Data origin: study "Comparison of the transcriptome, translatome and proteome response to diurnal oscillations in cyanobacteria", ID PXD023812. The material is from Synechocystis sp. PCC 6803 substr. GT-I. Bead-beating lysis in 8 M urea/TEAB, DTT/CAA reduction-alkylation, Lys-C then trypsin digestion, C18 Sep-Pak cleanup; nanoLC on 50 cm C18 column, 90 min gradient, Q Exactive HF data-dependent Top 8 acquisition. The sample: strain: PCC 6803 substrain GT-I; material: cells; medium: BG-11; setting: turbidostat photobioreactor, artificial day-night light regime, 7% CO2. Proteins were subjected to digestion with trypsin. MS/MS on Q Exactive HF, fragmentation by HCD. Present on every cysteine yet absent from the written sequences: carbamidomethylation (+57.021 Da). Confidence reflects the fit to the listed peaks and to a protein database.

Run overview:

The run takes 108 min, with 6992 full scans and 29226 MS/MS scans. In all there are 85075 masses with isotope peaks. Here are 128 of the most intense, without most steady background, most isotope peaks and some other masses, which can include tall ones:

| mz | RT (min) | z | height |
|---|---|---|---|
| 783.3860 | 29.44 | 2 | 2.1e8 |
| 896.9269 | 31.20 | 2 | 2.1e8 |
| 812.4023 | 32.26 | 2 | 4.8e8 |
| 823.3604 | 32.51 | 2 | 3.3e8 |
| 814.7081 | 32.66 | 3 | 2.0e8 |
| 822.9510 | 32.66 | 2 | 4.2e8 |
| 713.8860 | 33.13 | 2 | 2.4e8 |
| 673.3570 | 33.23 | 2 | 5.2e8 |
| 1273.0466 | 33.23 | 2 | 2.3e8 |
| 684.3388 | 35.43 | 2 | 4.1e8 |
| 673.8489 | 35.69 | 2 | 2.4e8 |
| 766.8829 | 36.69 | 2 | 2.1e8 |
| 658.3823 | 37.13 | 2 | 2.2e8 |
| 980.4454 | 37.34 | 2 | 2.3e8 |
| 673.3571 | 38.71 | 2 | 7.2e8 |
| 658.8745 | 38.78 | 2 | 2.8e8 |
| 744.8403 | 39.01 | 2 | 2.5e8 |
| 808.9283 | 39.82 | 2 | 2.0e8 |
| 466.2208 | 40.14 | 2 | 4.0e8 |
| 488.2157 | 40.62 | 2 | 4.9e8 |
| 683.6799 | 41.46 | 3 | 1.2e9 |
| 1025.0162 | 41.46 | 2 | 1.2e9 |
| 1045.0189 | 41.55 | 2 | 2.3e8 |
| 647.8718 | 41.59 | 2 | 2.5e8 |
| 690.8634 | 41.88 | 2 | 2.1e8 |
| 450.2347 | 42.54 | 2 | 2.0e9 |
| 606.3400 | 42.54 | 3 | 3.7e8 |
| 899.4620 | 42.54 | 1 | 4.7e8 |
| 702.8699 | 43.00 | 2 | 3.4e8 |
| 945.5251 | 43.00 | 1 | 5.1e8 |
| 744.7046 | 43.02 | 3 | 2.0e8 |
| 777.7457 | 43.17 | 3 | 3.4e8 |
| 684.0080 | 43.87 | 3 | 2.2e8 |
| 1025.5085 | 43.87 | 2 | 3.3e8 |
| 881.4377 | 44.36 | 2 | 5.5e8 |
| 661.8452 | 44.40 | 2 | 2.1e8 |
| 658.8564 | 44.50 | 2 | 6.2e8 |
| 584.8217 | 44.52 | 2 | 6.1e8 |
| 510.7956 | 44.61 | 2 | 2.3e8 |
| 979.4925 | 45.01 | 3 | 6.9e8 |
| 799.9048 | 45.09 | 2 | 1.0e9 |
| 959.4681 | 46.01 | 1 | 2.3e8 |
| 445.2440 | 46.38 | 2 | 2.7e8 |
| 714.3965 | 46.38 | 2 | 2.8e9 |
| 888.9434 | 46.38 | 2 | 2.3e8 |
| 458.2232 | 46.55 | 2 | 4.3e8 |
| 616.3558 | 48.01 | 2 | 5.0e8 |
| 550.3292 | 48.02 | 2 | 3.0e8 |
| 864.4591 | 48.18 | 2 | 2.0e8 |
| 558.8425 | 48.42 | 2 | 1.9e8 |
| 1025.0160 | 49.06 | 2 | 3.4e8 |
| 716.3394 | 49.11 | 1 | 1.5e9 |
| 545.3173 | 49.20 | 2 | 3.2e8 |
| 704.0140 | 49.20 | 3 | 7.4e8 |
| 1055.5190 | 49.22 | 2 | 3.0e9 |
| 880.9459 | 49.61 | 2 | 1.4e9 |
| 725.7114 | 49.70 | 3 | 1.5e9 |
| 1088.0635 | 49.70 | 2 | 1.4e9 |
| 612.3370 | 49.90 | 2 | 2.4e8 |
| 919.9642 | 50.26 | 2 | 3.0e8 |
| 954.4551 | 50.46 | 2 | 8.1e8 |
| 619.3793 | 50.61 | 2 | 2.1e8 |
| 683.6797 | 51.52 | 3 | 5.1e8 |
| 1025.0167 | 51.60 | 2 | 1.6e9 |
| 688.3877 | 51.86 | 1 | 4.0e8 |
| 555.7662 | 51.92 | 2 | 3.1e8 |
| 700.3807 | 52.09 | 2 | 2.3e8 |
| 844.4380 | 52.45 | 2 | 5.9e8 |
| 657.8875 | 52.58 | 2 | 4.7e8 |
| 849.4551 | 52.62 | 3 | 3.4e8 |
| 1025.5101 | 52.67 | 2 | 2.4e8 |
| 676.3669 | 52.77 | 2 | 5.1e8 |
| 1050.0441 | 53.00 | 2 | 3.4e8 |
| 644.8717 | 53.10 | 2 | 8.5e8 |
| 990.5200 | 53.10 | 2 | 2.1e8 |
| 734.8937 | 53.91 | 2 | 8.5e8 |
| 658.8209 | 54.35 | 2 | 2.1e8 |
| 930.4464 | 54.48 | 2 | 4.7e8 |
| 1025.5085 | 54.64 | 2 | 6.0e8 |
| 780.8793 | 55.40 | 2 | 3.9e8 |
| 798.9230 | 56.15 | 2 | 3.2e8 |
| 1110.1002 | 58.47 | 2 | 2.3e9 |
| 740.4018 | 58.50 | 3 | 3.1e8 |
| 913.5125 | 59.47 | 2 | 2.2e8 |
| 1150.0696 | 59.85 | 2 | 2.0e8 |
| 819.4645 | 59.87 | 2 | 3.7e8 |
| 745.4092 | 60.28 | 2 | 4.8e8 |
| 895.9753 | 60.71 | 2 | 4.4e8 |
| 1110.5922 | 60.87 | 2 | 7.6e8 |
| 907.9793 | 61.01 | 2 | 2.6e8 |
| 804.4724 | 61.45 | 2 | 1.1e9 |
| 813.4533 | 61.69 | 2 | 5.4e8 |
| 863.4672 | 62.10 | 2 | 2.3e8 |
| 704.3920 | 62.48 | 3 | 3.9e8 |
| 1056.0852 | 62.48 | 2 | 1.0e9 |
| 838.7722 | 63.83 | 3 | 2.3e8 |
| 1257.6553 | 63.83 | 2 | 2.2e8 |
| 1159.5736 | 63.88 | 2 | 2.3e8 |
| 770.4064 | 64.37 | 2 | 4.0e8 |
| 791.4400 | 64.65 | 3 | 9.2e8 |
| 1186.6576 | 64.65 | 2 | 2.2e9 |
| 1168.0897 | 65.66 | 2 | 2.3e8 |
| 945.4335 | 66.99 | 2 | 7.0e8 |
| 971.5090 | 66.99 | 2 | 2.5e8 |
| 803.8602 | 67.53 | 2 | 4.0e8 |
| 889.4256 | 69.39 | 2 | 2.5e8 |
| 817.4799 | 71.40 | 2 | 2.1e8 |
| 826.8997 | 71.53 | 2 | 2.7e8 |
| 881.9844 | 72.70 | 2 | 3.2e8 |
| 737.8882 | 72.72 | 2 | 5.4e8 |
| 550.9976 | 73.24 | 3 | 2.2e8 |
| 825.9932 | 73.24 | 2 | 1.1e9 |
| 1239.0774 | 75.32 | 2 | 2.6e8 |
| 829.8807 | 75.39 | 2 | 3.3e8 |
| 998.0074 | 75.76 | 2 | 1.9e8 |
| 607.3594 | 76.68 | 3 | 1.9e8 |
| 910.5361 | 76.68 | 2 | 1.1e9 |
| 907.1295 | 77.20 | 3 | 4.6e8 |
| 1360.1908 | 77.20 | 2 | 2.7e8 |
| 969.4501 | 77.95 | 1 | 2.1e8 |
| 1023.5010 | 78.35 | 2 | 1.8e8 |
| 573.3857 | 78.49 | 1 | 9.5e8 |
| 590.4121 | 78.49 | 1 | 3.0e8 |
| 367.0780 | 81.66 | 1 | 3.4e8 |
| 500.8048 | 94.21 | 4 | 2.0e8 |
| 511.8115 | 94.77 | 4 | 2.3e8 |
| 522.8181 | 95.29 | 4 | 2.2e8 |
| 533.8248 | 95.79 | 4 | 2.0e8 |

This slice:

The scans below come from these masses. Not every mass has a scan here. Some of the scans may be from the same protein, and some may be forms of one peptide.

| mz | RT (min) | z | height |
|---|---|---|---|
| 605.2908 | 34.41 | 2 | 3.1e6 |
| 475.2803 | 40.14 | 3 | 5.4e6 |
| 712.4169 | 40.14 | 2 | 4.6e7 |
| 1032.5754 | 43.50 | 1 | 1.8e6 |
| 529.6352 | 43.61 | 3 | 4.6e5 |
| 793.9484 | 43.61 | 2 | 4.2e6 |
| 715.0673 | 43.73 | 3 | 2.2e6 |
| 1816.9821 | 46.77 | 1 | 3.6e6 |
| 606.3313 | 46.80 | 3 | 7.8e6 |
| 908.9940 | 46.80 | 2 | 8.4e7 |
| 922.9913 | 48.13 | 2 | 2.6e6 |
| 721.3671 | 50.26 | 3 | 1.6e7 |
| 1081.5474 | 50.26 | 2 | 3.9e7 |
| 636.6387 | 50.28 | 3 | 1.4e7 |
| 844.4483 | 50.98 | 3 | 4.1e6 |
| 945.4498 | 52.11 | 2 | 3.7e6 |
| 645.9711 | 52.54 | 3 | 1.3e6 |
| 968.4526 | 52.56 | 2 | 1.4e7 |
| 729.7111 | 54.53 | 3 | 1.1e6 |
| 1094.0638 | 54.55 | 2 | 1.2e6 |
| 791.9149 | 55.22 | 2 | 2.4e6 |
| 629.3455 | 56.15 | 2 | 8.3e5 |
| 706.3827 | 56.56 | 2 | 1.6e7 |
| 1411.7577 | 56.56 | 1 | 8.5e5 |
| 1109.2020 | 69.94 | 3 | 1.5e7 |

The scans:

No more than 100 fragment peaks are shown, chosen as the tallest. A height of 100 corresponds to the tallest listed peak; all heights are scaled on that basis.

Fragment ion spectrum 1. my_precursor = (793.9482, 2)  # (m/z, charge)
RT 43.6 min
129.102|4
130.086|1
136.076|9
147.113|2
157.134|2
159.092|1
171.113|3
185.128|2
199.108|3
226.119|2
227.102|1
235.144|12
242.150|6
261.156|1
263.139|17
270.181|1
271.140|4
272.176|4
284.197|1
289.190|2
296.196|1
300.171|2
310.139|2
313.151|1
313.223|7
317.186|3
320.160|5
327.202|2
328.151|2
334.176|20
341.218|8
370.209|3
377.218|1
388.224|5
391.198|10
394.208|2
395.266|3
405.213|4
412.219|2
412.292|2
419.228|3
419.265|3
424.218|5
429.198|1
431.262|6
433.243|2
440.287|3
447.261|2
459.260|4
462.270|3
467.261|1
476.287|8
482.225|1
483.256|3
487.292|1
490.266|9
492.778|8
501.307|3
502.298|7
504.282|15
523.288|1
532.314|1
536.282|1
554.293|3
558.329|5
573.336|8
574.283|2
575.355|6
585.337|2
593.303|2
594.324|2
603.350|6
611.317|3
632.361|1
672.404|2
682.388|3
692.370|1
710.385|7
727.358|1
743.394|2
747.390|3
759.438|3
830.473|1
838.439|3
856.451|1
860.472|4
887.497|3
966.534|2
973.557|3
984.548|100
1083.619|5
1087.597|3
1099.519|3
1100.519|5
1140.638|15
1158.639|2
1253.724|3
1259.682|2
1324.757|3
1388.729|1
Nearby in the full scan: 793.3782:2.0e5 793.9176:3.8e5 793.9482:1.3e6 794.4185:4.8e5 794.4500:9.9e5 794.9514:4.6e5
Possible sequences: {"YVALGVPGASVAAGVQK": 0.99}
Source protein: C-phycocyanin beta subunit (cpcB, Q54714)
Ions assigned: [(984.548, "y11"), (334.176, "b3"), (263.139, "b2"), (1140.638, "y13"), (504.282, "b5"), (235.144, "a2"), (136.076, "Y immonium"), (341.218, "int VALG"), (573.336, "y6"), (476.287, "a5"), (492.778, "y11^2+"), (502.298, "y5"), (575.355, "a6"), (431.262, "y4"), (242.150, "int ALG"), (603.350, "b6"), (1083.619, "y12"), (129.102, "y1-H2O"), (887.497, "y10"), (1324.757, "y15"), (171.113, "int VA"), (759.438, "y8"), (1253.724, "y14"), (682.388, "b7-H2O"), (483.256, "int PGASVA"), (419.265, "a4"), (966.534, "y11-H2O"), (185.128, "int AL"), (147.113, "y1"), (447.261, "b4"), (157.134, "int AL-CO"), (672.404, "y7"), (226.119, "int PGA"), (412.219, "int PGASV"), (585.337, "b6-H2O"), (830.473, "y9"), (270.181, "int LGV"), (313.151, "int PGAS"), (130.086, "y1-NH3"), (284.197, "int VAL")]

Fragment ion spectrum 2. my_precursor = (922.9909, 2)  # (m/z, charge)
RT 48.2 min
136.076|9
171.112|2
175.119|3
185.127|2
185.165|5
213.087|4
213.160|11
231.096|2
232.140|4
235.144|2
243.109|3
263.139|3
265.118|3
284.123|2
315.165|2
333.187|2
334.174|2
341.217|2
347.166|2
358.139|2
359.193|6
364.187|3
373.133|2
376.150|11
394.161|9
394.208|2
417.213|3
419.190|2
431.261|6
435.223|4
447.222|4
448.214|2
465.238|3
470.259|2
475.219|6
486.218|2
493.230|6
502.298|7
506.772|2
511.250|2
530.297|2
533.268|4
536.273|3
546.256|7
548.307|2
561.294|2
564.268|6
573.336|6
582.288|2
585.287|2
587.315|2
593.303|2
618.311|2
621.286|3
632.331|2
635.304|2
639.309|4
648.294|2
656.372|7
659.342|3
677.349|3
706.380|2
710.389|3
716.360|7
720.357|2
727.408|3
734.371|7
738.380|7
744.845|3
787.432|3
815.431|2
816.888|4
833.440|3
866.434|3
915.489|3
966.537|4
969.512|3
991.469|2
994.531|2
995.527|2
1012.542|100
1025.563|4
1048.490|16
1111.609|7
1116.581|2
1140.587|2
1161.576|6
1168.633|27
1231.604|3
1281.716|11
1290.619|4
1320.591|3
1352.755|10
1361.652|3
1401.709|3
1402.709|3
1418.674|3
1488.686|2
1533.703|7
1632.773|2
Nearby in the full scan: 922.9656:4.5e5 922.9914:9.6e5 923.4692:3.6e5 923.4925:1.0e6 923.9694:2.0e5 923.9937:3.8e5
Against scan 1, this peptide measures about 258.09 Da heavier. Recurring here: scan 1's y4, y5 and y6.
Possible sequences: {"ETYVALGVPGAS[+27.9949]VAAGVQK": 0.85}
Source protein: C-phycocyanin beta subunit (cpcB, Q54714)
Ions assigned: [(1012.542, "y11"), (1168.633, "y13"), (1281.716, "y14"), (376.150, "b3-H2O"), (1352.755, "y15"), (136.076, "Y immonium"), (394.161, "b3"), (716.360, "b7-H2O"), (1111.609, "y12"), (546.256, "b5-H2O"), (734.371, "b7"), (502.298, "y5"), (431.261, "y4"), (493.230, "b4"), (475.219, "b4-H2O"), (573.336, "y6"), (564.268, "b5"), (213.087, "b2-H2O"), (435.223, "int TYVA"), (536.273, "a5"), (659.342, "b6-H2O"), (833.440, "b8"), (677.349, "b6"), (915.489, "y10"), (364.187, "int TYV"), (465.238, "a4"), (265.118, "int TY"), (787.432, "y8"), (969.512, "b10-H2O"), (263.139, "int YV"), (235.144, "int YV-CO"), (706.380, "a7"), (995.527, "y11-H2O 13C"), (341.217, "int VALG"), (334.174, "int YVA"), (231.096, "b2"), (815.431, "b8-H2O"), (511.250, "int PGAS[+27.9949]VA"), (994.531, "y11-H2O"), (506.772, "y11^2+"), (185.127, "int AL"), (171.112, "int VA")]

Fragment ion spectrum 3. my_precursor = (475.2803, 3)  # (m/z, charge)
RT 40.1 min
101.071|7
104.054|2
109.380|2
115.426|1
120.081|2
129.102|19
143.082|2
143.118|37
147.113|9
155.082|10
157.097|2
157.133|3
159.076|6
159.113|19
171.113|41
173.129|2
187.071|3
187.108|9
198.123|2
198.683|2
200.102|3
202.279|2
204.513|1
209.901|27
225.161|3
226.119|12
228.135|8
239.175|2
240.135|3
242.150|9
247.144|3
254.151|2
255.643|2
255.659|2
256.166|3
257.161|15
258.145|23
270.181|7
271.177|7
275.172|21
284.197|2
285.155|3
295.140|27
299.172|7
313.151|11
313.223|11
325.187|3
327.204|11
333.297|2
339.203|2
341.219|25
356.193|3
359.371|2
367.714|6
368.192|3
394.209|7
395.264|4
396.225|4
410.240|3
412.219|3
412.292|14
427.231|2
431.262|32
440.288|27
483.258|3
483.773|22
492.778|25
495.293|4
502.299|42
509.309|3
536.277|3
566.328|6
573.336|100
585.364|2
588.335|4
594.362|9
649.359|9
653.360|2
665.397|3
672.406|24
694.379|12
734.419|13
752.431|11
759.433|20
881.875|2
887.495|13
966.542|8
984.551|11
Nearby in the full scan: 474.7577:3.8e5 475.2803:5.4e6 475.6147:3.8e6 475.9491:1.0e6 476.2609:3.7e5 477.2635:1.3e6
Against scan 1, this peptide measures about 163.06 Da lighter. The peaks in common include scan 1's y4, y5, y6, y7, y8, y10, y11 and y11^2+. Shifted by that mass: that scan's b3 to 171.113 (b2 here), b4 to 284.197 (b3 here), b5 to 341.219 (b4 here), b6 to 440.288 (b5 here).
Possible sequences: {"VALGVPGASVAAGVQK": 0.99}
Source protein: C-phycocyanin beta subunit (cpcB, Q54714)
Ions assigned: [(573.336, "y6"), (502.299, "y5"), (171.113, "b2"), (143.118, "a2"), (431.262, "y4"), (440.288, "b5"), (341.219, "b4"), (492.778, "y11^2+"), (672.406, "y7"), (258.145, "y2-NH3"), (483.773, "y11-H2O^2+"), (275.172, "y2"), (759.433, "y8"), (159.113, "int SV-CO"), (129.102, "y1-H2O"), (257.161, "y2-H2O"), (412.292, "a5"), (734.419, "b9-H2O"), (887.495, "y10"), (226.119, "int PGA"), (984.551, "y11"), (313.223, "a4"), (313.151, "int PGAS"), (752.431, "b9"), (155.082, "int PG"), (187.108, "int SV"), (147.113, "y1"), (242.150, "int ALG"), (594.362, "b7"), (228.135, "int VQ"), (966.542, "y11-H2O"), (299.172, "int VAAG"), (101.071, "Q immonium"), (270.181, "int LGV"), (159.076, "int AS"), (285.155, "int GVQ"), (665.397, "b8"), (200.102, "int AAG"), (412.219, "int PGASV"), (356.193, "int AGVQ"), (483.258, "int PGASVA"), (325.187, "int VPGA"), (157.097, "int GV"), (284.197, "b3"), (143.082, "int AA"), (254.151, "int GVP")]

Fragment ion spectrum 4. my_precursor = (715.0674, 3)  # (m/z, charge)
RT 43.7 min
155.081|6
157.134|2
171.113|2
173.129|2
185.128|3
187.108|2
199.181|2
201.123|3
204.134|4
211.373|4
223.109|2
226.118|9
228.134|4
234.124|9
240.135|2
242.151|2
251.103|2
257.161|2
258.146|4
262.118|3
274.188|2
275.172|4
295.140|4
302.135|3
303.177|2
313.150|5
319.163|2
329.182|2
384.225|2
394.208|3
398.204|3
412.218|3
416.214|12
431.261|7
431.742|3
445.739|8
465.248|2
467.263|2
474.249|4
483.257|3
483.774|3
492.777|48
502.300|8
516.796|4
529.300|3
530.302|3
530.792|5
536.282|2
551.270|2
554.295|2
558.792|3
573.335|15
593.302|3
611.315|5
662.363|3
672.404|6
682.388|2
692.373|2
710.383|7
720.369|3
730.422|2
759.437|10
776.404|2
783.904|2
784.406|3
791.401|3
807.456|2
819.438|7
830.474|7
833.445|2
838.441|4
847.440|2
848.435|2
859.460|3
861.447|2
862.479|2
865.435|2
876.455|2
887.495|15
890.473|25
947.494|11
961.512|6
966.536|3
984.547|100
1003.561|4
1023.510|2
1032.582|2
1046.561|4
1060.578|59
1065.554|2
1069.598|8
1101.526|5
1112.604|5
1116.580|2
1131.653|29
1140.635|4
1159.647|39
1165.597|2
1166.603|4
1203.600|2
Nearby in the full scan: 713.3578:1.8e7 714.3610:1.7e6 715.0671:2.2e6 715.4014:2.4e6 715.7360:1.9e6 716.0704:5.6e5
Relative to scan 1, the neutral mass is about 556.30 Da heavier. The peaks in common include scan 1's y6, y7, y8, y9, y10, y11, y11^2+ and y13. Moved by the same mass: that scan's b2 to 819.438 (b7 here), b3 to 890.473 (b8 here), b4 to 1003.561 (b9 here), b5 to 1060.578 (b10 here), b6 to 1159.647 (b11 here).
Possible sequences: {"GLRETYVALGVPGASVAAGVQK": 0.99}
Source protein: C-phycocyanin beta subunit (cpcB, Q54714)
Ions assigned: [(984.547, "y11"), (1060.578, "b10"), (492.777, "y11^2+"), (1159.647, "b11"), (1131.653, "a11"), (890.473, "b8"), (887.495, "y10"), (573.335, "y6"), (759.437, "y8"), (226.118, "int PGA"), (502.300, "y5"), (445.739, "b8^2+"), (819.438, "b7"), (431.261, "y4"), (830.474, "y9"), (672.404, "y7"), (155.081, "int PG"), (313.150, "int PGAS"), (530.792, "b10^2+"), (258.146, "y2-NH3"), (1003.561, "b9"), (228.134, "int VQ"), (1140.635, "y13"), (275.172, "y2"), (412.218, "int PGASV"), (185.128, "int AL"), (483.257, "int PGASVA"), (966.536, "y11-H2O"), (720.369, "b6"), (483.774, "y11-H2O^2+"), (171.113, "b2"), (1032.582, "a10"), (242.151, "int ALG"), (257.161, "y2-H2O"), (157.134, "int AL-CO"), (329.182, "int ASVA"), (692.373, "a6"), (862.479, "a8"), (187.108, "int SV")]

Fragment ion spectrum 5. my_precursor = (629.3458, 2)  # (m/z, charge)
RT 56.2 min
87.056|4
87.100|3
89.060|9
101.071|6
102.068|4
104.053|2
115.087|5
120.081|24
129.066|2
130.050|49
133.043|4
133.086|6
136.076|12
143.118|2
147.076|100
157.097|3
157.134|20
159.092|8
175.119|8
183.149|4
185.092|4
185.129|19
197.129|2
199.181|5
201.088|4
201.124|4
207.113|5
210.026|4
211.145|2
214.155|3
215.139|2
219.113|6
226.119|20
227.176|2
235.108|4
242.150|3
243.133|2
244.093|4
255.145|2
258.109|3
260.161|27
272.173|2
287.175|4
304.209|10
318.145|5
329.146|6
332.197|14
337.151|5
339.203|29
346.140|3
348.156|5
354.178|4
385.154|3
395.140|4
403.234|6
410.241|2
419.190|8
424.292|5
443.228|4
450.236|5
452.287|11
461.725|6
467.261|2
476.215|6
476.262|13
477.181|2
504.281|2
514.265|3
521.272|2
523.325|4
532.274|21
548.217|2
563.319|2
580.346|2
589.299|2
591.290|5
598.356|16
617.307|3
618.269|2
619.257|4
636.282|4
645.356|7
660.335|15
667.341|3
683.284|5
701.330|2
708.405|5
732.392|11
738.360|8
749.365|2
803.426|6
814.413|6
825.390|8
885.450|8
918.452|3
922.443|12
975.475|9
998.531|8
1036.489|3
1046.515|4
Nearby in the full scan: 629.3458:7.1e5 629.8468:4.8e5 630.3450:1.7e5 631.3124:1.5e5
Possible sequences: {"ALFAEQPQLIQ": 0.99}
Source protein: C-phycocyanin beta subunit (cpcB, Q54714)
Ions assigned: [(147.076, "y1"), (130.050, "y1-NH3"), (339.203, "int PQL"), (260.161, "y2"), (120.081, "F immonium"), (532.274, "b5"), (226.119, "int QP"), (157.134, "a2"), (185.129, "b2"), (598.356, "y5"), (660.335, "b6"), (332.197, "b3"), (452.287, "int PQLI"), (998.531, "b9"), (885.450, "b8"), (476.215, "int FAEQ"), (101.071, "Q immonium"), (219.113, "int FA"), (329.146, "int AEQ"), (403.234, "b4"), (348.156, "int FAE"), (199.181, "int LI-CO"), (354.178, "int QPQ"), (201.088, "int AE"), (514.265, "b5-H2O"), (242.150, "y2-H2O"), (258.109, "int EQ"), (243.133, "y2-NH3"), (504.281, "a5"), (129.066, "y1-H2O"), (467.261, "int QPQL"), (227.176, "int LI")]

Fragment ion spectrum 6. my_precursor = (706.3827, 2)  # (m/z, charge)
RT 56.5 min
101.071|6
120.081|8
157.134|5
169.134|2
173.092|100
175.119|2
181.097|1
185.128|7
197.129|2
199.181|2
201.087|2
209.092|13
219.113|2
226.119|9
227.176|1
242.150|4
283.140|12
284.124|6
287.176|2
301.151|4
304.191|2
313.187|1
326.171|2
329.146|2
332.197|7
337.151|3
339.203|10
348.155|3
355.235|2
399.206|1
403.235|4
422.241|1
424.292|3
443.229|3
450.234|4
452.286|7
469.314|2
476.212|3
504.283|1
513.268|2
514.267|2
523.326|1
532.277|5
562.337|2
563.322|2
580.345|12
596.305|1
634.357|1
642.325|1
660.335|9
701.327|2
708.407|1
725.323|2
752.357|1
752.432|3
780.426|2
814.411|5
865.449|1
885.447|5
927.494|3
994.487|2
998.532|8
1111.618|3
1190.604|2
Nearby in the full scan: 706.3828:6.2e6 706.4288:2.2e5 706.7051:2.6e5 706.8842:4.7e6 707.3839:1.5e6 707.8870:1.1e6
Compared with scan 5, this peptide measures about 154.07 Da heavier. Recurring here: scan 5's b2, b3, b4, b5, b6, b8 and b9. Shifted by that mass: that scan's y1 to 301.151 (y3 here), y5 to 752.432 (y7 here).
Possible sequences: {"ALFAEQPQLIQPG": 0.99}
Source protein: C-phycocyanin beta subunit (cpcB, Q54714)
Ions assigned: [(173.092, "y2"), (283.140, "y3-H2O"), (580.345, "int PQLIQ"), (339.203, "int PQL"), (226.119, "int QP"), (660.335, "b6"), (120.081, "F immonium"), (998.532, "b9"), (332.197, "b3"), (452.286, "int PQLI"), (185.128, "b2"), (284.124, "y3-NH3"), (101.071, "Q immonium"), (157.134, "a2"), (885.447, "b8"), (532.277, "b5"), (242.150, "int QL"), (301.151, "y3"), (403.235, "b4"), (1111.618, "b10"), (476.212, "int FAEQ"), (348.155, "int FAE"), (752.432, "y7"), (514.267, "b5-H2O"), (219.113, "int FA"), (329.146, "int AEQ"), (199.181, "int LI-CO"), (201.087, "int AE"), (355.235, "int QLI"), (227.176, "int LI"), (504.283, "a5"), (642.325, "b6-H2O")]

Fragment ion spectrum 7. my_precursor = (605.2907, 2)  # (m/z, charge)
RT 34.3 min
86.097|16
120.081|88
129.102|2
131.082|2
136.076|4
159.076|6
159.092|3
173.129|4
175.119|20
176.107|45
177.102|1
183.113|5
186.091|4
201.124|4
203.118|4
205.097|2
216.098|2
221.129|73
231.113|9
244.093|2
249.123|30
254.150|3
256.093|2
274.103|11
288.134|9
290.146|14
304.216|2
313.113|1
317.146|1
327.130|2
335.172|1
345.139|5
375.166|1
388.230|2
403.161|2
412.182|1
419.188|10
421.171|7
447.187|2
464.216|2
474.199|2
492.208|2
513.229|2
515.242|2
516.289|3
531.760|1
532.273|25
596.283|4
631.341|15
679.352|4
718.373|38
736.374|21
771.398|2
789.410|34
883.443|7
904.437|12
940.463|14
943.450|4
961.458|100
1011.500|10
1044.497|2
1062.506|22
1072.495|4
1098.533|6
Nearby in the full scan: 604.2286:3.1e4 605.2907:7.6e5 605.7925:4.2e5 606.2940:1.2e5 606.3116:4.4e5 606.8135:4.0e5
Possible sequences: {"FTGDASVLEDR": 0.99}
Source protein: C-phycocyanin beta subunit (cpcB, Q54714)
Ions assigned: [(961.458, "y9"), (120.081, "F immonium"), (221.129, "a2"), (718.373, "y6"), (789.410, "y7"), (249.123, "b2"), (532.273, "y4"), (1062.506, "y10"), (175.119, "y1"), (86.097, "L/I immonium"), (631.341, "y5"), (290.146, "y2"), (904.437, "y8"), (274.103, "int TGD"), (419.188, "y3"), (231.113, "b2-H2O"), (288.134, "b3-H2O"), (421.171, "b4"), (159.076, "int TG"), (345.139, "int TGDA"), (943.450, "y9-H2O"), (596.283, "precursor-H2O^2+"), (256.093, "int TGD-H2O"), (403.161, "b4-H2O"), (464.216, "a5"), (131.082, "int TG-CO"), (244.093, "int GDA"), (474.199, "b5-H2O"), (1044.497, "y10-H2O"), (515.242, "y4-NH3"), (492.208, "b5"), (771.398, "y7-H2O"), (531.760, "y10^2+")]

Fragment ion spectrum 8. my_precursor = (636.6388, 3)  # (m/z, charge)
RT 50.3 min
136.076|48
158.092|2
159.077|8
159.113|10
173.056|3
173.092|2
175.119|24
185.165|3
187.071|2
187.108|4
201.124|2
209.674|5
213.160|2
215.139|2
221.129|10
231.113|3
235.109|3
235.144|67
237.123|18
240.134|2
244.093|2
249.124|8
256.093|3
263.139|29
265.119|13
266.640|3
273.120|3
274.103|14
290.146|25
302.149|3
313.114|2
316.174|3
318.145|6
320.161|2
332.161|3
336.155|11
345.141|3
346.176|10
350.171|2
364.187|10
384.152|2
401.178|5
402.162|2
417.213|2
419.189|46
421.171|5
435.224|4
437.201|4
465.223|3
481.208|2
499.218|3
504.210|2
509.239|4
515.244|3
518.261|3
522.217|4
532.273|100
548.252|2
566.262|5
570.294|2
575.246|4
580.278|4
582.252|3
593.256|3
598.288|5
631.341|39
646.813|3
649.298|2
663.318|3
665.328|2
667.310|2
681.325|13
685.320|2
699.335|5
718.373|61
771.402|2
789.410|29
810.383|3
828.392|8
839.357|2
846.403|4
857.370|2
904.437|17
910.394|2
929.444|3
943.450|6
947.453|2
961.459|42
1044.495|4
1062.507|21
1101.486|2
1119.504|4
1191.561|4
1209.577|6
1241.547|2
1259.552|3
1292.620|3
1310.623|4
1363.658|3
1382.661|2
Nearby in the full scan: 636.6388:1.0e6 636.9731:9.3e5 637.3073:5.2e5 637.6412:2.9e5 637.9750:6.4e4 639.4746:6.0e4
Compared with scan 7, this peptide measures about 698.33 Da heavier. Recurring here: scan 7's y3, y4, y5, y6, y7, y8, y9 and y10. Moved by the same mass: scan 7's b2 to 947.453 (b8 here), b4 to 1119.504 (b10 here).
Possible sequences: {"YVTYATFTGDASVLEDR": 0.99}
Source protein: C-phycocyanin beta subunit (cpcB, Q54714)
Ions assigned: [(532.273, "y4"), (235.144, "a2"), (718.373, "y6"), (136.076, "Y immonium"), (419.189, "y3"), (961.459, "y9"), (631.341, "y5"), (263.139, "b2"), (789.410, "y7"), (290.146, "y2"), (175.119, "y1"), (1062.507, "y10"), (237.123, "int TY-CO"), (904.437, "y8"), (274.103, "int TGD"), (681.325, "b6-H2O"), (265.119, "int TY"), (336.155, "int TYA"), (221.129, "int TF-CO"), (364.187, "b3"), (346.176, "b3-H2O"), (159.113, "int SV-CO"), (249.124, "int TF"), (828.392, "b7-H2O"), (159.077, "int TG"), (1209.577, "y11"), (318.145, "int TYA-H2O"), (943.450, "y9-H2O"), (699.335, "b6"), (421.171, "int FTGD"), (598.288, "b5"), (401.178, "y3-H2O"), (846.403, "b7"), (187.108, "int SV"), (1119.504, "b10"), (437.201, "int TYAT"), (1191.561, "y11-H2O"), (1044.495, "y10-H2O"), (435.224, "int VTYA"), (509.239, "b4-H2O"), (580.278, "b5-H2O"), (1310.623, "y12"), (256.093, "int TGD-H2O"), (929.444, "b8-H2O"), (273.120, "y2-NH3"), (235.109, "int YA"), (266.640, "y4^2+"), (185.165, "int VL-CO"), (231.113, "int TF-H2O"), (1363.658, "y13-H2O"), (1259.552, "b12-H2O"), (345.141, "int TGDA"), (1292.620, "y12-H2O"), (173.056, "int GD"), (316.174, "y5^2+"), (515.244, "y4-NH3"), (646.813, "y12-H2O^2+"), (302.149, "int ATF-H2O"), (332.161, "int TFT-H2O"), (158.092, "y1-NH3"), (201.124, "int VT"), (570.294, "a5"), (771.402, "y7-H2O"), (350.171, "int TFT"), (402.162, "y3-NH3"), (173.092, "int AT"), (244.093, "int GDA"), (213.160, "int VL"), (187.071, "int DA"), (320.161, "int ATF"), (1101.486, "b10-H2O"), (947.453, "b8")]

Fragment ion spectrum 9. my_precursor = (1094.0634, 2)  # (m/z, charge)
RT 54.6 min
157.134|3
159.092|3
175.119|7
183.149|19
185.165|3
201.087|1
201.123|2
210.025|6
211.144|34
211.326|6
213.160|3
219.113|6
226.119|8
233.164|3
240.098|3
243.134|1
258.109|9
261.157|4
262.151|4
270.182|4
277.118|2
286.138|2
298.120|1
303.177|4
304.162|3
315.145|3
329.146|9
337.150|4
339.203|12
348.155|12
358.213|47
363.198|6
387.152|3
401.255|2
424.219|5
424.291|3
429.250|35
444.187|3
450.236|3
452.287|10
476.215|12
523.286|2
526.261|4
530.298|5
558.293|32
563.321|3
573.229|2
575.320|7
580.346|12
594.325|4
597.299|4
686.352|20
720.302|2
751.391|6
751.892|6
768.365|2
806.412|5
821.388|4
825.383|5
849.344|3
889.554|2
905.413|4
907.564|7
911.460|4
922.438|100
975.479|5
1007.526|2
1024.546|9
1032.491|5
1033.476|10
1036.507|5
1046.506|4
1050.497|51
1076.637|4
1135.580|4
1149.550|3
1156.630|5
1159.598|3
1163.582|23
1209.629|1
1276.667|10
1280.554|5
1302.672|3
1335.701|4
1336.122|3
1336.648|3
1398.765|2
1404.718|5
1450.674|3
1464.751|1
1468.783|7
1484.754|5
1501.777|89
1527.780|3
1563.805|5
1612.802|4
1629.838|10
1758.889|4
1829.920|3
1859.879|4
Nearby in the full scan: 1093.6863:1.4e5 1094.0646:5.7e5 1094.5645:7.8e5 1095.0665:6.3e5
Possible sequences: {"[+26.0157]-ALFAEQPQLIQPGGNAYTSR": 0.90}
Source protein: C-phycocyanin beta subunit (cpcB, Q54714)
Ions assigned: [(922.438, "y9"), (1501.777, "y14"), (1050.497, "y10"), (358.213, "b3"), (429.250, "b4"), (211.144, "b2"), (558.293, "b5"), (1163.582, "y11"), (686.352, "b6"), (183.149, "a2"), (580.346, "int PQLIQ"), (348.155, "int FAE"), (476.215, "int FAEQ"), (339.203, "int PQL"), (1629.838, "y15"), (452.287, "int PQLI"), (1276.667, "y12"), (1033.476, "y10-NH3"), (329.146, "int AEQ"), (258.109, "int EQ"), (1024.546, "b9"), (226.119, "int QP"), (175.119, "y1"), (363.198, "y3"), (751.892, "y14^2+ 13C"), (219.113, "int FA"), (751.391, "y14^2+"), (530.298, "a5"), (806.412, "y15-H2O^2+"), (1404.718, "y13"), (1032.491, "y10-H2O"), (1484.754, "y14-NH3"), (825.383, "y8"), (262.151, "y2"), (1758.889, "y16"), (1612.802, "y15-NH3"), (911.460, "b8"), (597.299, "y5"), (905.413, "y9-NH3"), (526.261, "y4"), (240.098, "int EQ-H2O"), (1829.920, "y17"), (768.365, "y7"), (401.255, "a4"), (1007.526, "b9-NH3"), (201.087, "int AE")]

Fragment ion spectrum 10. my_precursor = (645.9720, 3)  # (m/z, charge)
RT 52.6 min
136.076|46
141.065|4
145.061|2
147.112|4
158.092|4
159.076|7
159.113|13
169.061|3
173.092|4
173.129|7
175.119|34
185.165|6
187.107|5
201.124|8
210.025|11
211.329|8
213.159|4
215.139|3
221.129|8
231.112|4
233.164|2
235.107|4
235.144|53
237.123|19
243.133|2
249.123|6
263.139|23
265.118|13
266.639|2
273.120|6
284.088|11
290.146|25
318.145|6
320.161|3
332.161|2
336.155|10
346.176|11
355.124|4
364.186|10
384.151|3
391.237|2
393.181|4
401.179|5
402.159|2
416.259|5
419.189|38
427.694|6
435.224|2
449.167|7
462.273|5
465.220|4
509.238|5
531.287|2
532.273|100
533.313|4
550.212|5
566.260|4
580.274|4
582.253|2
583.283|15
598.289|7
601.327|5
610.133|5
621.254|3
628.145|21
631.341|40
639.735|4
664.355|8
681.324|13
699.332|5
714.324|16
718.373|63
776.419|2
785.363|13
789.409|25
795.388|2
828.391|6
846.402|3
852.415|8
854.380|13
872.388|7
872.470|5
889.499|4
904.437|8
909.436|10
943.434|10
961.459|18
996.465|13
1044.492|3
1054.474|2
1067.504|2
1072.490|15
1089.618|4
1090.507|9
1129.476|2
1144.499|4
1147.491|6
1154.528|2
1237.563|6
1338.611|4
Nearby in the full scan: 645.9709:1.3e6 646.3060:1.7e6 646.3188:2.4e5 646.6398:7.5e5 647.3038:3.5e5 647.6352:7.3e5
Against scan 8, the neutral mass is about 28.00 Da heavier. Shared peaks include that scan's y3, y4, y4^2+, y5, y6, y7, y8 and y9. Shifted by that mass: that scan's b10 to 1147.491, y10 to 1090.507, y11 to 1237.563, y12 to 1338.611.
Possible sequences: {"YVTYATFT[+27.9949]GDASVLEDR": 0.90}
Source protein: C-phycocyanin beta subunit (cpcB, Q54714)
Ions assigned: [(532.273, "y4"), (718.373, "y6"), (235.144, "a2"), (136.076, "Y immonium"), (631.341, "y5"), (419.189, "y3"), (175.119, "y1"), (290.146, "y2"), (789.409, "y7"), (263.139, "b2"), (237.123, "int TY-CO"), (961.459, "y9"), (1072.490, "y10-H2O"), (265.118, "int TY"), (681.324, "b6-H2O"), (159.113, "int SV-CO"), (346.176, "b3-H2O"), (336.155, "int TYA"), (364.186, "b3"), (1090.507, "y10"), (904.437, "y8"), (201.124, "int VT"), (221.129, "int TF-CO"), (598.289, "b5"), (173.129, "int VT-CO"), (449.167, "int FT[+27.9949]GD"), (159.076, "int AS"), (249.123, "int TF"), (185.165, "int VL-CO"), (273.120, "y2-NH3"), (318.145, "int TYA-H2O"), (828.391, "b7-H2O"), (1147.491, "b10"), (1237.563, "y11"), (699.332, "b6"), (401.179, "y3-H2O"), (187.107, "int SV"), (509.238, "b4-H2O"), (231.112, "int TF-H2O"), (213.159, "int VL"), (141.065, "int AS-H2O"), (235.107, "int YA"), (1338.611, "y12"), (173.092, "int AT"), (158.092, "y1-NH3"), (580.274, "b5-H2O"), (320.161, "int ATF"), (215.139, "int LE-CO"), (846.402, "b7"), (266.639, "y4^2+"), (1129.476, "b10-H2O"), (243.133, "int LE"), (402.159, "y3-NH3"), (435.224, "int VTYA")]

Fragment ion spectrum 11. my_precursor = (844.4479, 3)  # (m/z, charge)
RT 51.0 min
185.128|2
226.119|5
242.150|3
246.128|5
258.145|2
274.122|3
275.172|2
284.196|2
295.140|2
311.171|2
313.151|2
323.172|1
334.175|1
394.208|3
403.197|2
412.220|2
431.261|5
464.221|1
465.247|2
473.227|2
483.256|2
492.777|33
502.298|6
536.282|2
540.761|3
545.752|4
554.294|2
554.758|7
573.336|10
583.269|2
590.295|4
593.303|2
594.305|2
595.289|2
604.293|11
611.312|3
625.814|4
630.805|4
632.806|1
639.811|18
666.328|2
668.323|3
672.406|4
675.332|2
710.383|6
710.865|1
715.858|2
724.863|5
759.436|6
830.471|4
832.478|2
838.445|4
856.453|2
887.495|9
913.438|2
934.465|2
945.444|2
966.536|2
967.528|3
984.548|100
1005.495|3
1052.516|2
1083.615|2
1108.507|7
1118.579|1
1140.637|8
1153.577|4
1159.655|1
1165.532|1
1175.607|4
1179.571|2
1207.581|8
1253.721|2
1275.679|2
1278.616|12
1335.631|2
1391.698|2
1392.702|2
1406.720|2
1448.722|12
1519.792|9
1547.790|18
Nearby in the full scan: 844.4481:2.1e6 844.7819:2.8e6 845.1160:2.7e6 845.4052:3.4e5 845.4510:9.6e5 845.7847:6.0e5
Compared with scan 4, the neutral mass is about 388.14 Da heavier. Shared peaks include that scan's y6, y7, y8, y9, y10, y11, y11^2+ and y13. Moved by the same mass, divided by the ion's charge: scan 4's b6 to 1108.507 (b9 here), b7 to 1207.581 (b10 here), b8 to 1278.616 (b11 here), b8^2+ to 639.811 (b11^2+ here), b9 to 1391.698 (b12 here).
Possible sequences: {"CLN[+0.9840]GLRETYVALGVPGASVAAGVQK": 0.90}
Source protein: C-phycocyanin beta subunit (cpcB, Q54714)
Ions assigned: [(984.548, "y11"), (492.777, "y11^2+"), (1547.790, "b14"), (639.811, "b11^2+"), (1448.722, "b13"), (1278.616, "b11"), (604.293, "b10^2+"), (573.336, "y6"), (887.495, "y10"), (1519.792, "a14"), (1140.637, "y13"), (1207.581, "b10"), (554.758, "b9^2+"), (1108.507, "b9"), (502.298, "y5"), (759.436, "y8"), (246.128, "a2"), (431.261, "y4"), (724.863, "b13^2+"), (226.119, "int PGA"), (545.752, "b9-H2O^2+"), (630.805, "b11-H2O^2+"), (830.471, "y9"), (672.406, "y7"), (838.445, "precursor-H2O^3+"), (242.150, "int ALG"), (274.122, "b2"), (967.528, "y11-NH3"), (966.536, "y11-H2O"), (412.220, "int PGASV"), (483.256, "int PGASVA"), (258.145, "y2-NH3"), (945.444, "b8"), (313.151, "int PGAS"), (275.172, "y2"), (1083.615, "y12"), (595.289, "b10-H2O^2+"), (185.128, "int AL"), (1253.721, "y14"), (1392.702, "b12 13C"), (1391.698, "b12"), (473.227, "b8^2+"), (284.196, "int VAL"), (715.858, "b13-H2O^2+"), (311.171, "int GVPG"), (334.175, "int YVA"), (464.221, "b8-H2O^2+")]

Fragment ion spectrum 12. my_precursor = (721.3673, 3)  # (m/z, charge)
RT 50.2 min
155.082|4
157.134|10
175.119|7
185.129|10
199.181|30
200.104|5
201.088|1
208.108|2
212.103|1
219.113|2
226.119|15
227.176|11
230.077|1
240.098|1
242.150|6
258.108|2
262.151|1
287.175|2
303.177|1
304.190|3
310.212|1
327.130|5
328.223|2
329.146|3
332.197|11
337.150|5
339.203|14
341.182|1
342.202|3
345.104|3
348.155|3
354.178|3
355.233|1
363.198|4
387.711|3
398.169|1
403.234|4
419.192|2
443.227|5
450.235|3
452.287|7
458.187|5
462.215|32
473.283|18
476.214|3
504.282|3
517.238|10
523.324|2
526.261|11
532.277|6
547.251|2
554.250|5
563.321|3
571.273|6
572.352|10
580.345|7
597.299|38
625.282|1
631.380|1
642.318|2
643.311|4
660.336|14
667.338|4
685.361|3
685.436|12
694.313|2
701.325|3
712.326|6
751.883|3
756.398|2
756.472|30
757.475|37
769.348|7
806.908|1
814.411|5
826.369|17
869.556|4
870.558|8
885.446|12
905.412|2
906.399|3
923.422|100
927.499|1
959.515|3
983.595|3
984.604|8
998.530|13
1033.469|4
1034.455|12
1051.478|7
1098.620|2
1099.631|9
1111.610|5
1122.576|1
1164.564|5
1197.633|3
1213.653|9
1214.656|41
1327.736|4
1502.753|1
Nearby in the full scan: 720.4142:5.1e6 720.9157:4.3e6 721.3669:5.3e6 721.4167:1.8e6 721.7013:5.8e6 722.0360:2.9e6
Relative to scan 9, the neutral mass is about 25.03 Da lighter. The peaks in common include scan 9's y1, y2, y3, y4 and y5.
Possible sequences: {"ALFAEQPQLIQPGGN[+0.9840]AYTSR": 0.99}
Source protein: C-phycocyanin beta subunit (cpcB, Q54714)
Ions assigned: [(923.422, "y9"), (597.299, "y5"), (462.215, "y9^2+"), (199.181, "int LI-CO"), (826.369, "y8"), (226.119, "int QP"), (339.203, "int PQL"), (660.336, "b6"), (998.530, "b9"), (1034.455, "y10-NH3"), (885.446, "b8"), (227.176, "int LI"), (526.261, "y4"), (332.197, "b3"), (517.238, "y10-H2O^2+"), (157.134, "a2"), (185.129, "b2"), (1051.478, "y10"), (580.345, "int PQLIQ"), (175.119, "y1"), (452.287, "int PQLI"), (769.348, "y7"), (532.277, "b5"), (242.150, "int QL"), (712.326, "y6"), (1111.610, "b10"), (327.130, "int PGGN[+0.9840]"), (1164.564, "y11"), (363.198, "y3"), (643.311, "b6-NH3"), (403.234, "b4"), (1033.469, "y10-H2O"), (155.082, "int PG"), (354.178, "int QPQ"), (348.155, "y6-NH3^2+"), (329.146, "int AEQ"), (476.214, "int FAEQ"), (504.282, "a5"), (906.399, "y9-NH3"), (751.883, "y14^2+"), (694.313, "y6-H2O"), (905.412, "y9-H2O"), (642.318, "b6-H2O"), (219.113, "int FA"), (258.108, "int EQ"), (355.233, "int QLI"), (240.098, "int EQ-H2O"), (1502.753, "y14"), (806.908, "y15-H2O^2+"), (398.169, "int PGGN[+0.9840]A"), (212.103, "int PGG"), (262.151, "y2"), (230.077, "int GGN[+0.9840]"), (201.088, "int AE")]

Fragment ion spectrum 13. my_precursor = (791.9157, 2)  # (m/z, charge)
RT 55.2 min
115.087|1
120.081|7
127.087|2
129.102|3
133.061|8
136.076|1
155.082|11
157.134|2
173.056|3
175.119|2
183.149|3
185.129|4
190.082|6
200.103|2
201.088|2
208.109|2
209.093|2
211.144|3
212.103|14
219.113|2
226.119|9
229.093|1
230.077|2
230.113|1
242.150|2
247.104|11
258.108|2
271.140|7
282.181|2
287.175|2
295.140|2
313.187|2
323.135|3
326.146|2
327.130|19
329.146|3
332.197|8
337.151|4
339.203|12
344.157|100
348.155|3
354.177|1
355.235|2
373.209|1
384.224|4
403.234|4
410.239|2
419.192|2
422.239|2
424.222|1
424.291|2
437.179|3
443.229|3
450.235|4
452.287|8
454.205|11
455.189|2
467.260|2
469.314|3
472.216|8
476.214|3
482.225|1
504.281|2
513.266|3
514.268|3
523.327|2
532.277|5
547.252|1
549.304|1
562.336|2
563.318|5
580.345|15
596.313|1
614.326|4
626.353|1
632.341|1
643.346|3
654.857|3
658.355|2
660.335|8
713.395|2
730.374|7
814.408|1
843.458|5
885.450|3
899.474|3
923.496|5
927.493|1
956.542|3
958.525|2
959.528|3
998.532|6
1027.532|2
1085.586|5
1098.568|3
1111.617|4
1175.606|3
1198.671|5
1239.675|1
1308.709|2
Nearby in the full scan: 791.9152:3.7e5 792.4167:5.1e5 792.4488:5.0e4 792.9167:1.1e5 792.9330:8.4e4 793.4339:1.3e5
Against scan 6, this peptide measures about 171.07 Da heavier. The peaks in common include that scan's b2, b3, b4, b5, b6, b8, b9 and b10. Shifted by that mass: scan 6's y2 to 344.157 (y4 here), y3 to 472.216 (y5 here), y7 to 923.496 (y9 here).
Possible sequences: {"ALFAEQPQLIQPGGN": 0.99}
Source protein: C-phycocyanin beta subunit (cpcB, Q54714)
Ions assigned: [(344.157, "y4"), (327.130, "y4-NH3"), (580.345, "int PQLIQ"), (212.103, "int PGG"), (339.203, "int PQL"), (247.104, "y3"), (155.082, "int PG"), (226.119, "int QP"), (660.335, "b6"), (133.061, "y1"), (472.216, "y5"), (452.287, "int PQLI"), (332.197, "b3"), (120.081, "F immonium"), (998.532, "b9"), (190.082, "y2"), (532.277, "b5"), (923.496, "y9"), (403.234, "b4"), (1111.617, "b10"), (185.129, "b2"), (329.146, "int AEQ"), (476.214, "int FAEQ"), (885.450, "b8"), (173.056, "y2-NH3"), (514.268, "b5-H2O"), (348.155, "int FAE"), (157.134, "a2"), (219.113, "int FA"), (504.281, "a5"), (455.189, "y5-NH3"), (326.146, "y4-H2O"), (230.077, "y3-NH3"), (201.088, "int AE"), (467.260, "int QPQL"), (242.150, "int QL"), (127.087, "int PG-CO"), (355.235, "int QLI"), (258.108, "int EQ"), (229.093, "y3-H2O"), (632.341, "a6"), (1239.675, "b11"), (354.177, "int QPQ"), (230.113, "int EQ-CO")]

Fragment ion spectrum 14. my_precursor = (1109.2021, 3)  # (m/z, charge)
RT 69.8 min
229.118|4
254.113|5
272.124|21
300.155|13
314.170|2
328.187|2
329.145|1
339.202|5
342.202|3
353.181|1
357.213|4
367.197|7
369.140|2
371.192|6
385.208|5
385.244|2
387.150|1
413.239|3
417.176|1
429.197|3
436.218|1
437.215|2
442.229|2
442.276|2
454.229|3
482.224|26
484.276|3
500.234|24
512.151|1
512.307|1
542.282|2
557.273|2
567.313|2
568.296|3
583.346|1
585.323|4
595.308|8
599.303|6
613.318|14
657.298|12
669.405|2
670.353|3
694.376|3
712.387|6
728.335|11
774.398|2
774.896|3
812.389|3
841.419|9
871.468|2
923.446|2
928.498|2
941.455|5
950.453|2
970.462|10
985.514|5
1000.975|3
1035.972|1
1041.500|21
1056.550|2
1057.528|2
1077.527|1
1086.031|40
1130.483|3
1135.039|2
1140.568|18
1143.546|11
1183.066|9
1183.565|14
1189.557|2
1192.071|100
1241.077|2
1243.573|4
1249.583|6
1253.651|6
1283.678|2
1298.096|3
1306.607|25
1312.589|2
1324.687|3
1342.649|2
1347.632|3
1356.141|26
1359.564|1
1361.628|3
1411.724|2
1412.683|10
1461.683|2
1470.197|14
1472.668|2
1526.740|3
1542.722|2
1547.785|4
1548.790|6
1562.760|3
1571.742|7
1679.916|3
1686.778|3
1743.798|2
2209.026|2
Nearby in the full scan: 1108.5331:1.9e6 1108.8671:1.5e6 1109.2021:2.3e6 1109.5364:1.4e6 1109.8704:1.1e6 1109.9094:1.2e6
Possible sequences: {"EAALDIVNDPN[+0.9840]GITRGDCSAIVAEIAGYFDR at M+2": 0.90}
Source protein: C-phycocyanin beta subunit (cpcB, Q54714)
Ions assigned: [(1192.071, "y22^2+"), (1086.031, "y20^2+"), (482.224, "b5-H2O"), (1356.141, "y25^2+"), (1306.607, "y24^2+"), (500.234, "b5"), (272.124, "b3"), (1041.500, "y9"), (1140.568, "y10"), (1470.197, "y27^2+"), (1183.565, "y22-NH3^2+"), (613.318, "b6"), (300.155, "int ALD"), (657.298, "y5"), (728.335, "y6"), (1143.546, "y21^2+"), (970.462, "y8"), (1412.683, "y26^2+"), (841.419, "y7"), (1183.066, "y22-H2O^2+"), (595.308, "b6-H2O"), (1571.742, "y14"), (367.197, "b4-H2O"), (1253.651, "y11"), (1249.583, "y23^2+"), (712.387, "b7"), (371.192, "int AALD"), (254.113, "b3-H2O"), (941.455, "b9"), (385.208, "b4"), (229.118, "int LD"), (585.323, "a6"), (357.213, "a4"), (413.239, "int ALDI"), (1298.096, "y24-NH3^2+"), (694.376, "b7-H2O"), (1000.975, "y18^2+"), (342.202, "int LDI"), (1526.740, "y28^2+"), (1686.778, "y15"), (1324.687, "y12"), (1347.632, "y25-NH3^2+"), (1057.528, "y19^2+"), (437.215, "y3"), (1135.039, "y21-NH3^2+"), (1411.724, "y13"), (1461.683, "y27-NH3^2+"), (923.446, "b9-H2O"), (1743.798, "y16"), (950.453, "y17^2+"), (442.229, "int DIVN"), (314.170, "int AEI"), (1241.077, "y23-NH3^2+"), (328.187, "int DIV"), (329.145, "int VND"), (1035.972, "b20^2+")]

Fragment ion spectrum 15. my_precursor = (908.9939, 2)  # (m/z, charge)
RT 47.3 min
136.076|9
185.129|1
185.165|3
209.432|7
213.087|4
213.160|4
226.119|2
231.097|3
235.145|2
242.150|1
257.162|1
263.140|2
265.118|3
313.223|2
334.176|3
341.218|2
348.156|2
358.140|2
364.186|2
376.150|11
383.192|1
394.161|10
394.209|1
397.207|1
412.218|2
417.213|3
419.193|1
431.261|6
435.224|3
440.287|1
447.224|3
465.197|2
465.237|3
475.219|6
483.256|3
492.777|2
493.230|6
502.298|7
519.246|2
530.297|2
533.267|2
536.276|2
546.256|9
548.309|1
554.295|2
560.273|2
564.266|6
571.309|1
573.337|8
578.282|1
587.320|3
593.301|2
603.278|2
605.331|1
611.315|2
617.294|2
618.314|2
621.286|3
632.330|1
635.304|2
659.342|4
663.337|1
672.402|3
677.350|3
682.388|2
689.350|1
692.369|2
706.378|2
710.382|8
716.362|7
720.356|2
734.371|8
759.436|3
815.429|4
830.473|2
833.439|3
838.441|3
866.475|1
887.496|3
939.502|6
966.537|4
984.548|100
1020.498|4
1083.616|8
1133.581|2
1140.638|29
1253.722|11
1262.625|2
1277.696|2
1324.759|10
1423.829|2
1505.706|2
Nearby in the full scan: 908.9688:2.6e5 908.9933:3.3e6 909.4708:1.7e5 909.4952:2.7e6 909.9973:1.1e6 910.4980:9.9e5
Against scan 2, this peptide measures about 27.99 Da lighter. Shared peaks include scan 2's b4, b5, b6, b7, b8, y4, y5 and y6. Shifted by that mass, divided by the ion's charge: that scan's y8 to 759.436, y10 to 887.496, y11 to 984.548, y11^2+ to 492.777, y12 to 1083.616.
Possible sequences: {"ETYVALGVPGASVAAGVQK": 0.99}
Source protein: C-phycocyanin beta subunit (cpcB, Q54714)
Ions assigned: [(984.548, "y11"), (1140.638, "y13"), (1253.722, "y14"), (376.150, "b3-H2O"), (394.161, "b3"), (1324.759, "y15"), (136.076, "Y immonium"), (546.256, "b5-H2O"), (734.371, "b7"), (1083.616, "y12"), (573.337, "y6"), (716.362, "b7-H2O"), (502.298, "y5"), (475.219, "b4-H2O"), (564.266, "b5"), (431.261, "y4"), (493.230, "b4"), (213.087, "b2-H2O"), (815.429, "b8-H2O"), (659.342, "b6-H2O"), (966.537, "y11-H2O"), (334.176, "int YVA"), (465.237, "a4"), (833.439, "b8"), (483.256, "int PGASVA"), (265.118, "int TY"), (759.436, "y8"), (887.496, "y10"), (435.224, "int TYVA"), (672.402, "y7"), (231.097, "b2"), (677.350, "b6"), (364.186, "int TYV"), (706.378, "a7"), (226.119, "int PGA"), (412.218, "int PGASV"), (263.140, "int YV"), (830.473, "y9"), (235.145, "int YV-CO"), (341.218, "int VALG"), (492.777, "y11^2+"), (1423.829, "y16"), (242.150, "int ALG"), (185.129, "int AL"), (257.162, "y2-H2O")]

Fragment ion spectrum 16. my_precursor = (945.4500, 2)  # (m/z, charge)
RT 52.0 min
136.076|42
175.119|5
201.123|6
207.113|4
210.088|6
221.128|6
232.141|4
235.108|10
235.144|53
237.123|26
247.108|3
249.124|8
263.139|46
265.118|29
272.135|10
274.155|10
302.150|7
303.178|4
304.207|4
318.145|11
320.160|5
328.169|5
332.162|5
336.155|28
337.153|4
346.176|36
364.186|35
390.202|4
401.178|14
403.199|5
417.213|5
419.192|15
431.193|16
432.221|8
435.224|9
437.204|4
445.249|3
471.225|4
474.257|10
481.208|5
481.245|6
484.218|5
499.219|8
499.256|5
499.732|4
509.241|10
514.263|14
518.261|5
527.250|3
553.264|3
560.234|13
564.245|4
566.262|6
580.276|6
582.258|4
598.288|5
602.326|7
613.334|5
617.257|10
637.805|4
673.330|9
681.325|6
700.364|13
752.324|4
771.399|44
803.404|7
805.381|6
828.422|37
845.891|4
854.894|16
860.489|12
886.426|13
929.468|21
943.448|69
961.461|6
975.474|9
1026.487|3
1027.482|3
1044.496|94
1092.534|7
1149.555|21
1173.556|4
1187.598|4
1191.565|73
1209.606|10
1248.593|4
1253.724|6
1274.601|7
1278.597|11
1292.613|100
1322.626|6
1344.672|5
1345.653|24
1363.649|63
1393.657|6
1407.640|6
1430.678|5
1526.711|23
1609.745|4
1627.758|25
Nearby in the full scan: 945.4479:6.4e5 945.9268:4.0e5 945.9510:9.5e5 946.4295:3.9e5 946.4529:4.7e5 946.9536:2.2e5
Possible sequences: unassigned

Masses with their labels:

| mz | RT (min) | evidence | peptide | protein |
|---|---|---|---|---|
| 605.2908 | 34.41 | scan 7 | FTGDASVLEDR | cpcB |
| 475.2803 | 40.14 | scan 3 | VALGVPGASVAAGVQK | cpcB |
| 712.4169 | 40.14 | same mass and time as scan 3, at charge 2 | VALGVPGASVAAGVQK | cpcB |
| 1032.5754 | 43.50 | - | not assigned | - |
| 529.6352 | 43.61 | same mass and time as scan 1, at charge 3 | YVALGVPGASVAAGVQK | cpcB |
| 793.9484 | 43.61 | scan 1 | YVALGVPGASVAAGVQK | cpcB |
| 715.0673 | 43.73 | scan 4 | GLRETYVALGVPGASVAAGVQK | cpcB |
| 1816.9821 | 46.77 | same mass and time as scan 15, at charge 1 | ETYVALGVPGASVAAGVQK | cpcB |
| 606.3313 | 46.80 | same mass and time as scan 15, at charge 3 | ETYVALGVPGASVAAGVQK | cpcB |
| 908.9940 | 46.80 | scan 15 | ETYVALGVPGASVAAGVQK | cpcB |
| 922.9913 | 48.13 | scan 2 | ETYVALGVPGAS[+27.9949]VAAGVQK | cpcB |
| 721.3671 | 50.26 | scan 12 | ALFAEQPQLIQPGGN[+0.9840]AYTSR | cpcB |
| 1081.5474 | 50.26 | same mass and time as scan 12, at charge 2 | ALFAEQPQLIQPGGN[+0.9840]AYTSR | cpcB |
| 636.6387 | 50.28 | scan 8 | YVTYATFTGDASVLEDR | cpcB |
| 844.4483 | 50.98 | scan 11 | CLN[+0.9840]GLRETYVALGVPGASVAAGVQK | cpcB |
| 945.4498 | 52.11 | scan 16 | not assigned | - |
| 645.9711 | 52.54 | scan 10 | YVTYATFT[+27.9949]GDASVLEDR | cpcB |
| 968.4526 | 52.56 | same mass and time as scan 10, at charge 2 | YVTYATFT[+27.9949]GDASVLEDR | cpcB |
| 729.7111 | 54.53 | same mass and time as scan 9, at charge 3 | [+26.0157]-ALFAEQPQLIQPGGNAYTSR | cpcB |
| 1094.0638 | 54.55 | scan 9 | [+26.0157]-ALFAEQPQLIQPGGNAYTSR | cpcB |
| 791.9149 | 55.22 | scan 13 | ALFAEQPQLIQPGGN | cpcB |
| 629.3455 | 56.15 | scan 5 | ALFAEQPQLIQ | cpcB |
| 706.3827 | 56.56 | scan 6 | ALFAEQPQLIQPG | cpcB |
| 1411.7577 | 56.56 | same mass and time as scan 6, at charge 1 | ALFAEQPQLIQPG | cpcB |
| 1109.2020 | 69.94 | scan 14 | EAALDIVNDPN[+0.9840]GITRGDCSAIVAEIAGYFDR at M+2 | cpcB |

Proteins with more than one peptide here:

- Scans 1, 2, 3, 4, 5, 6, 7, 8, 9, 10, 11, 12, 13, 14 and 15: 12 peptides of C-phycocyanin beta subunit (cpcB, Q54714). These scans cover residues 58-77, 92-133 and 136-166 of its 172 residues.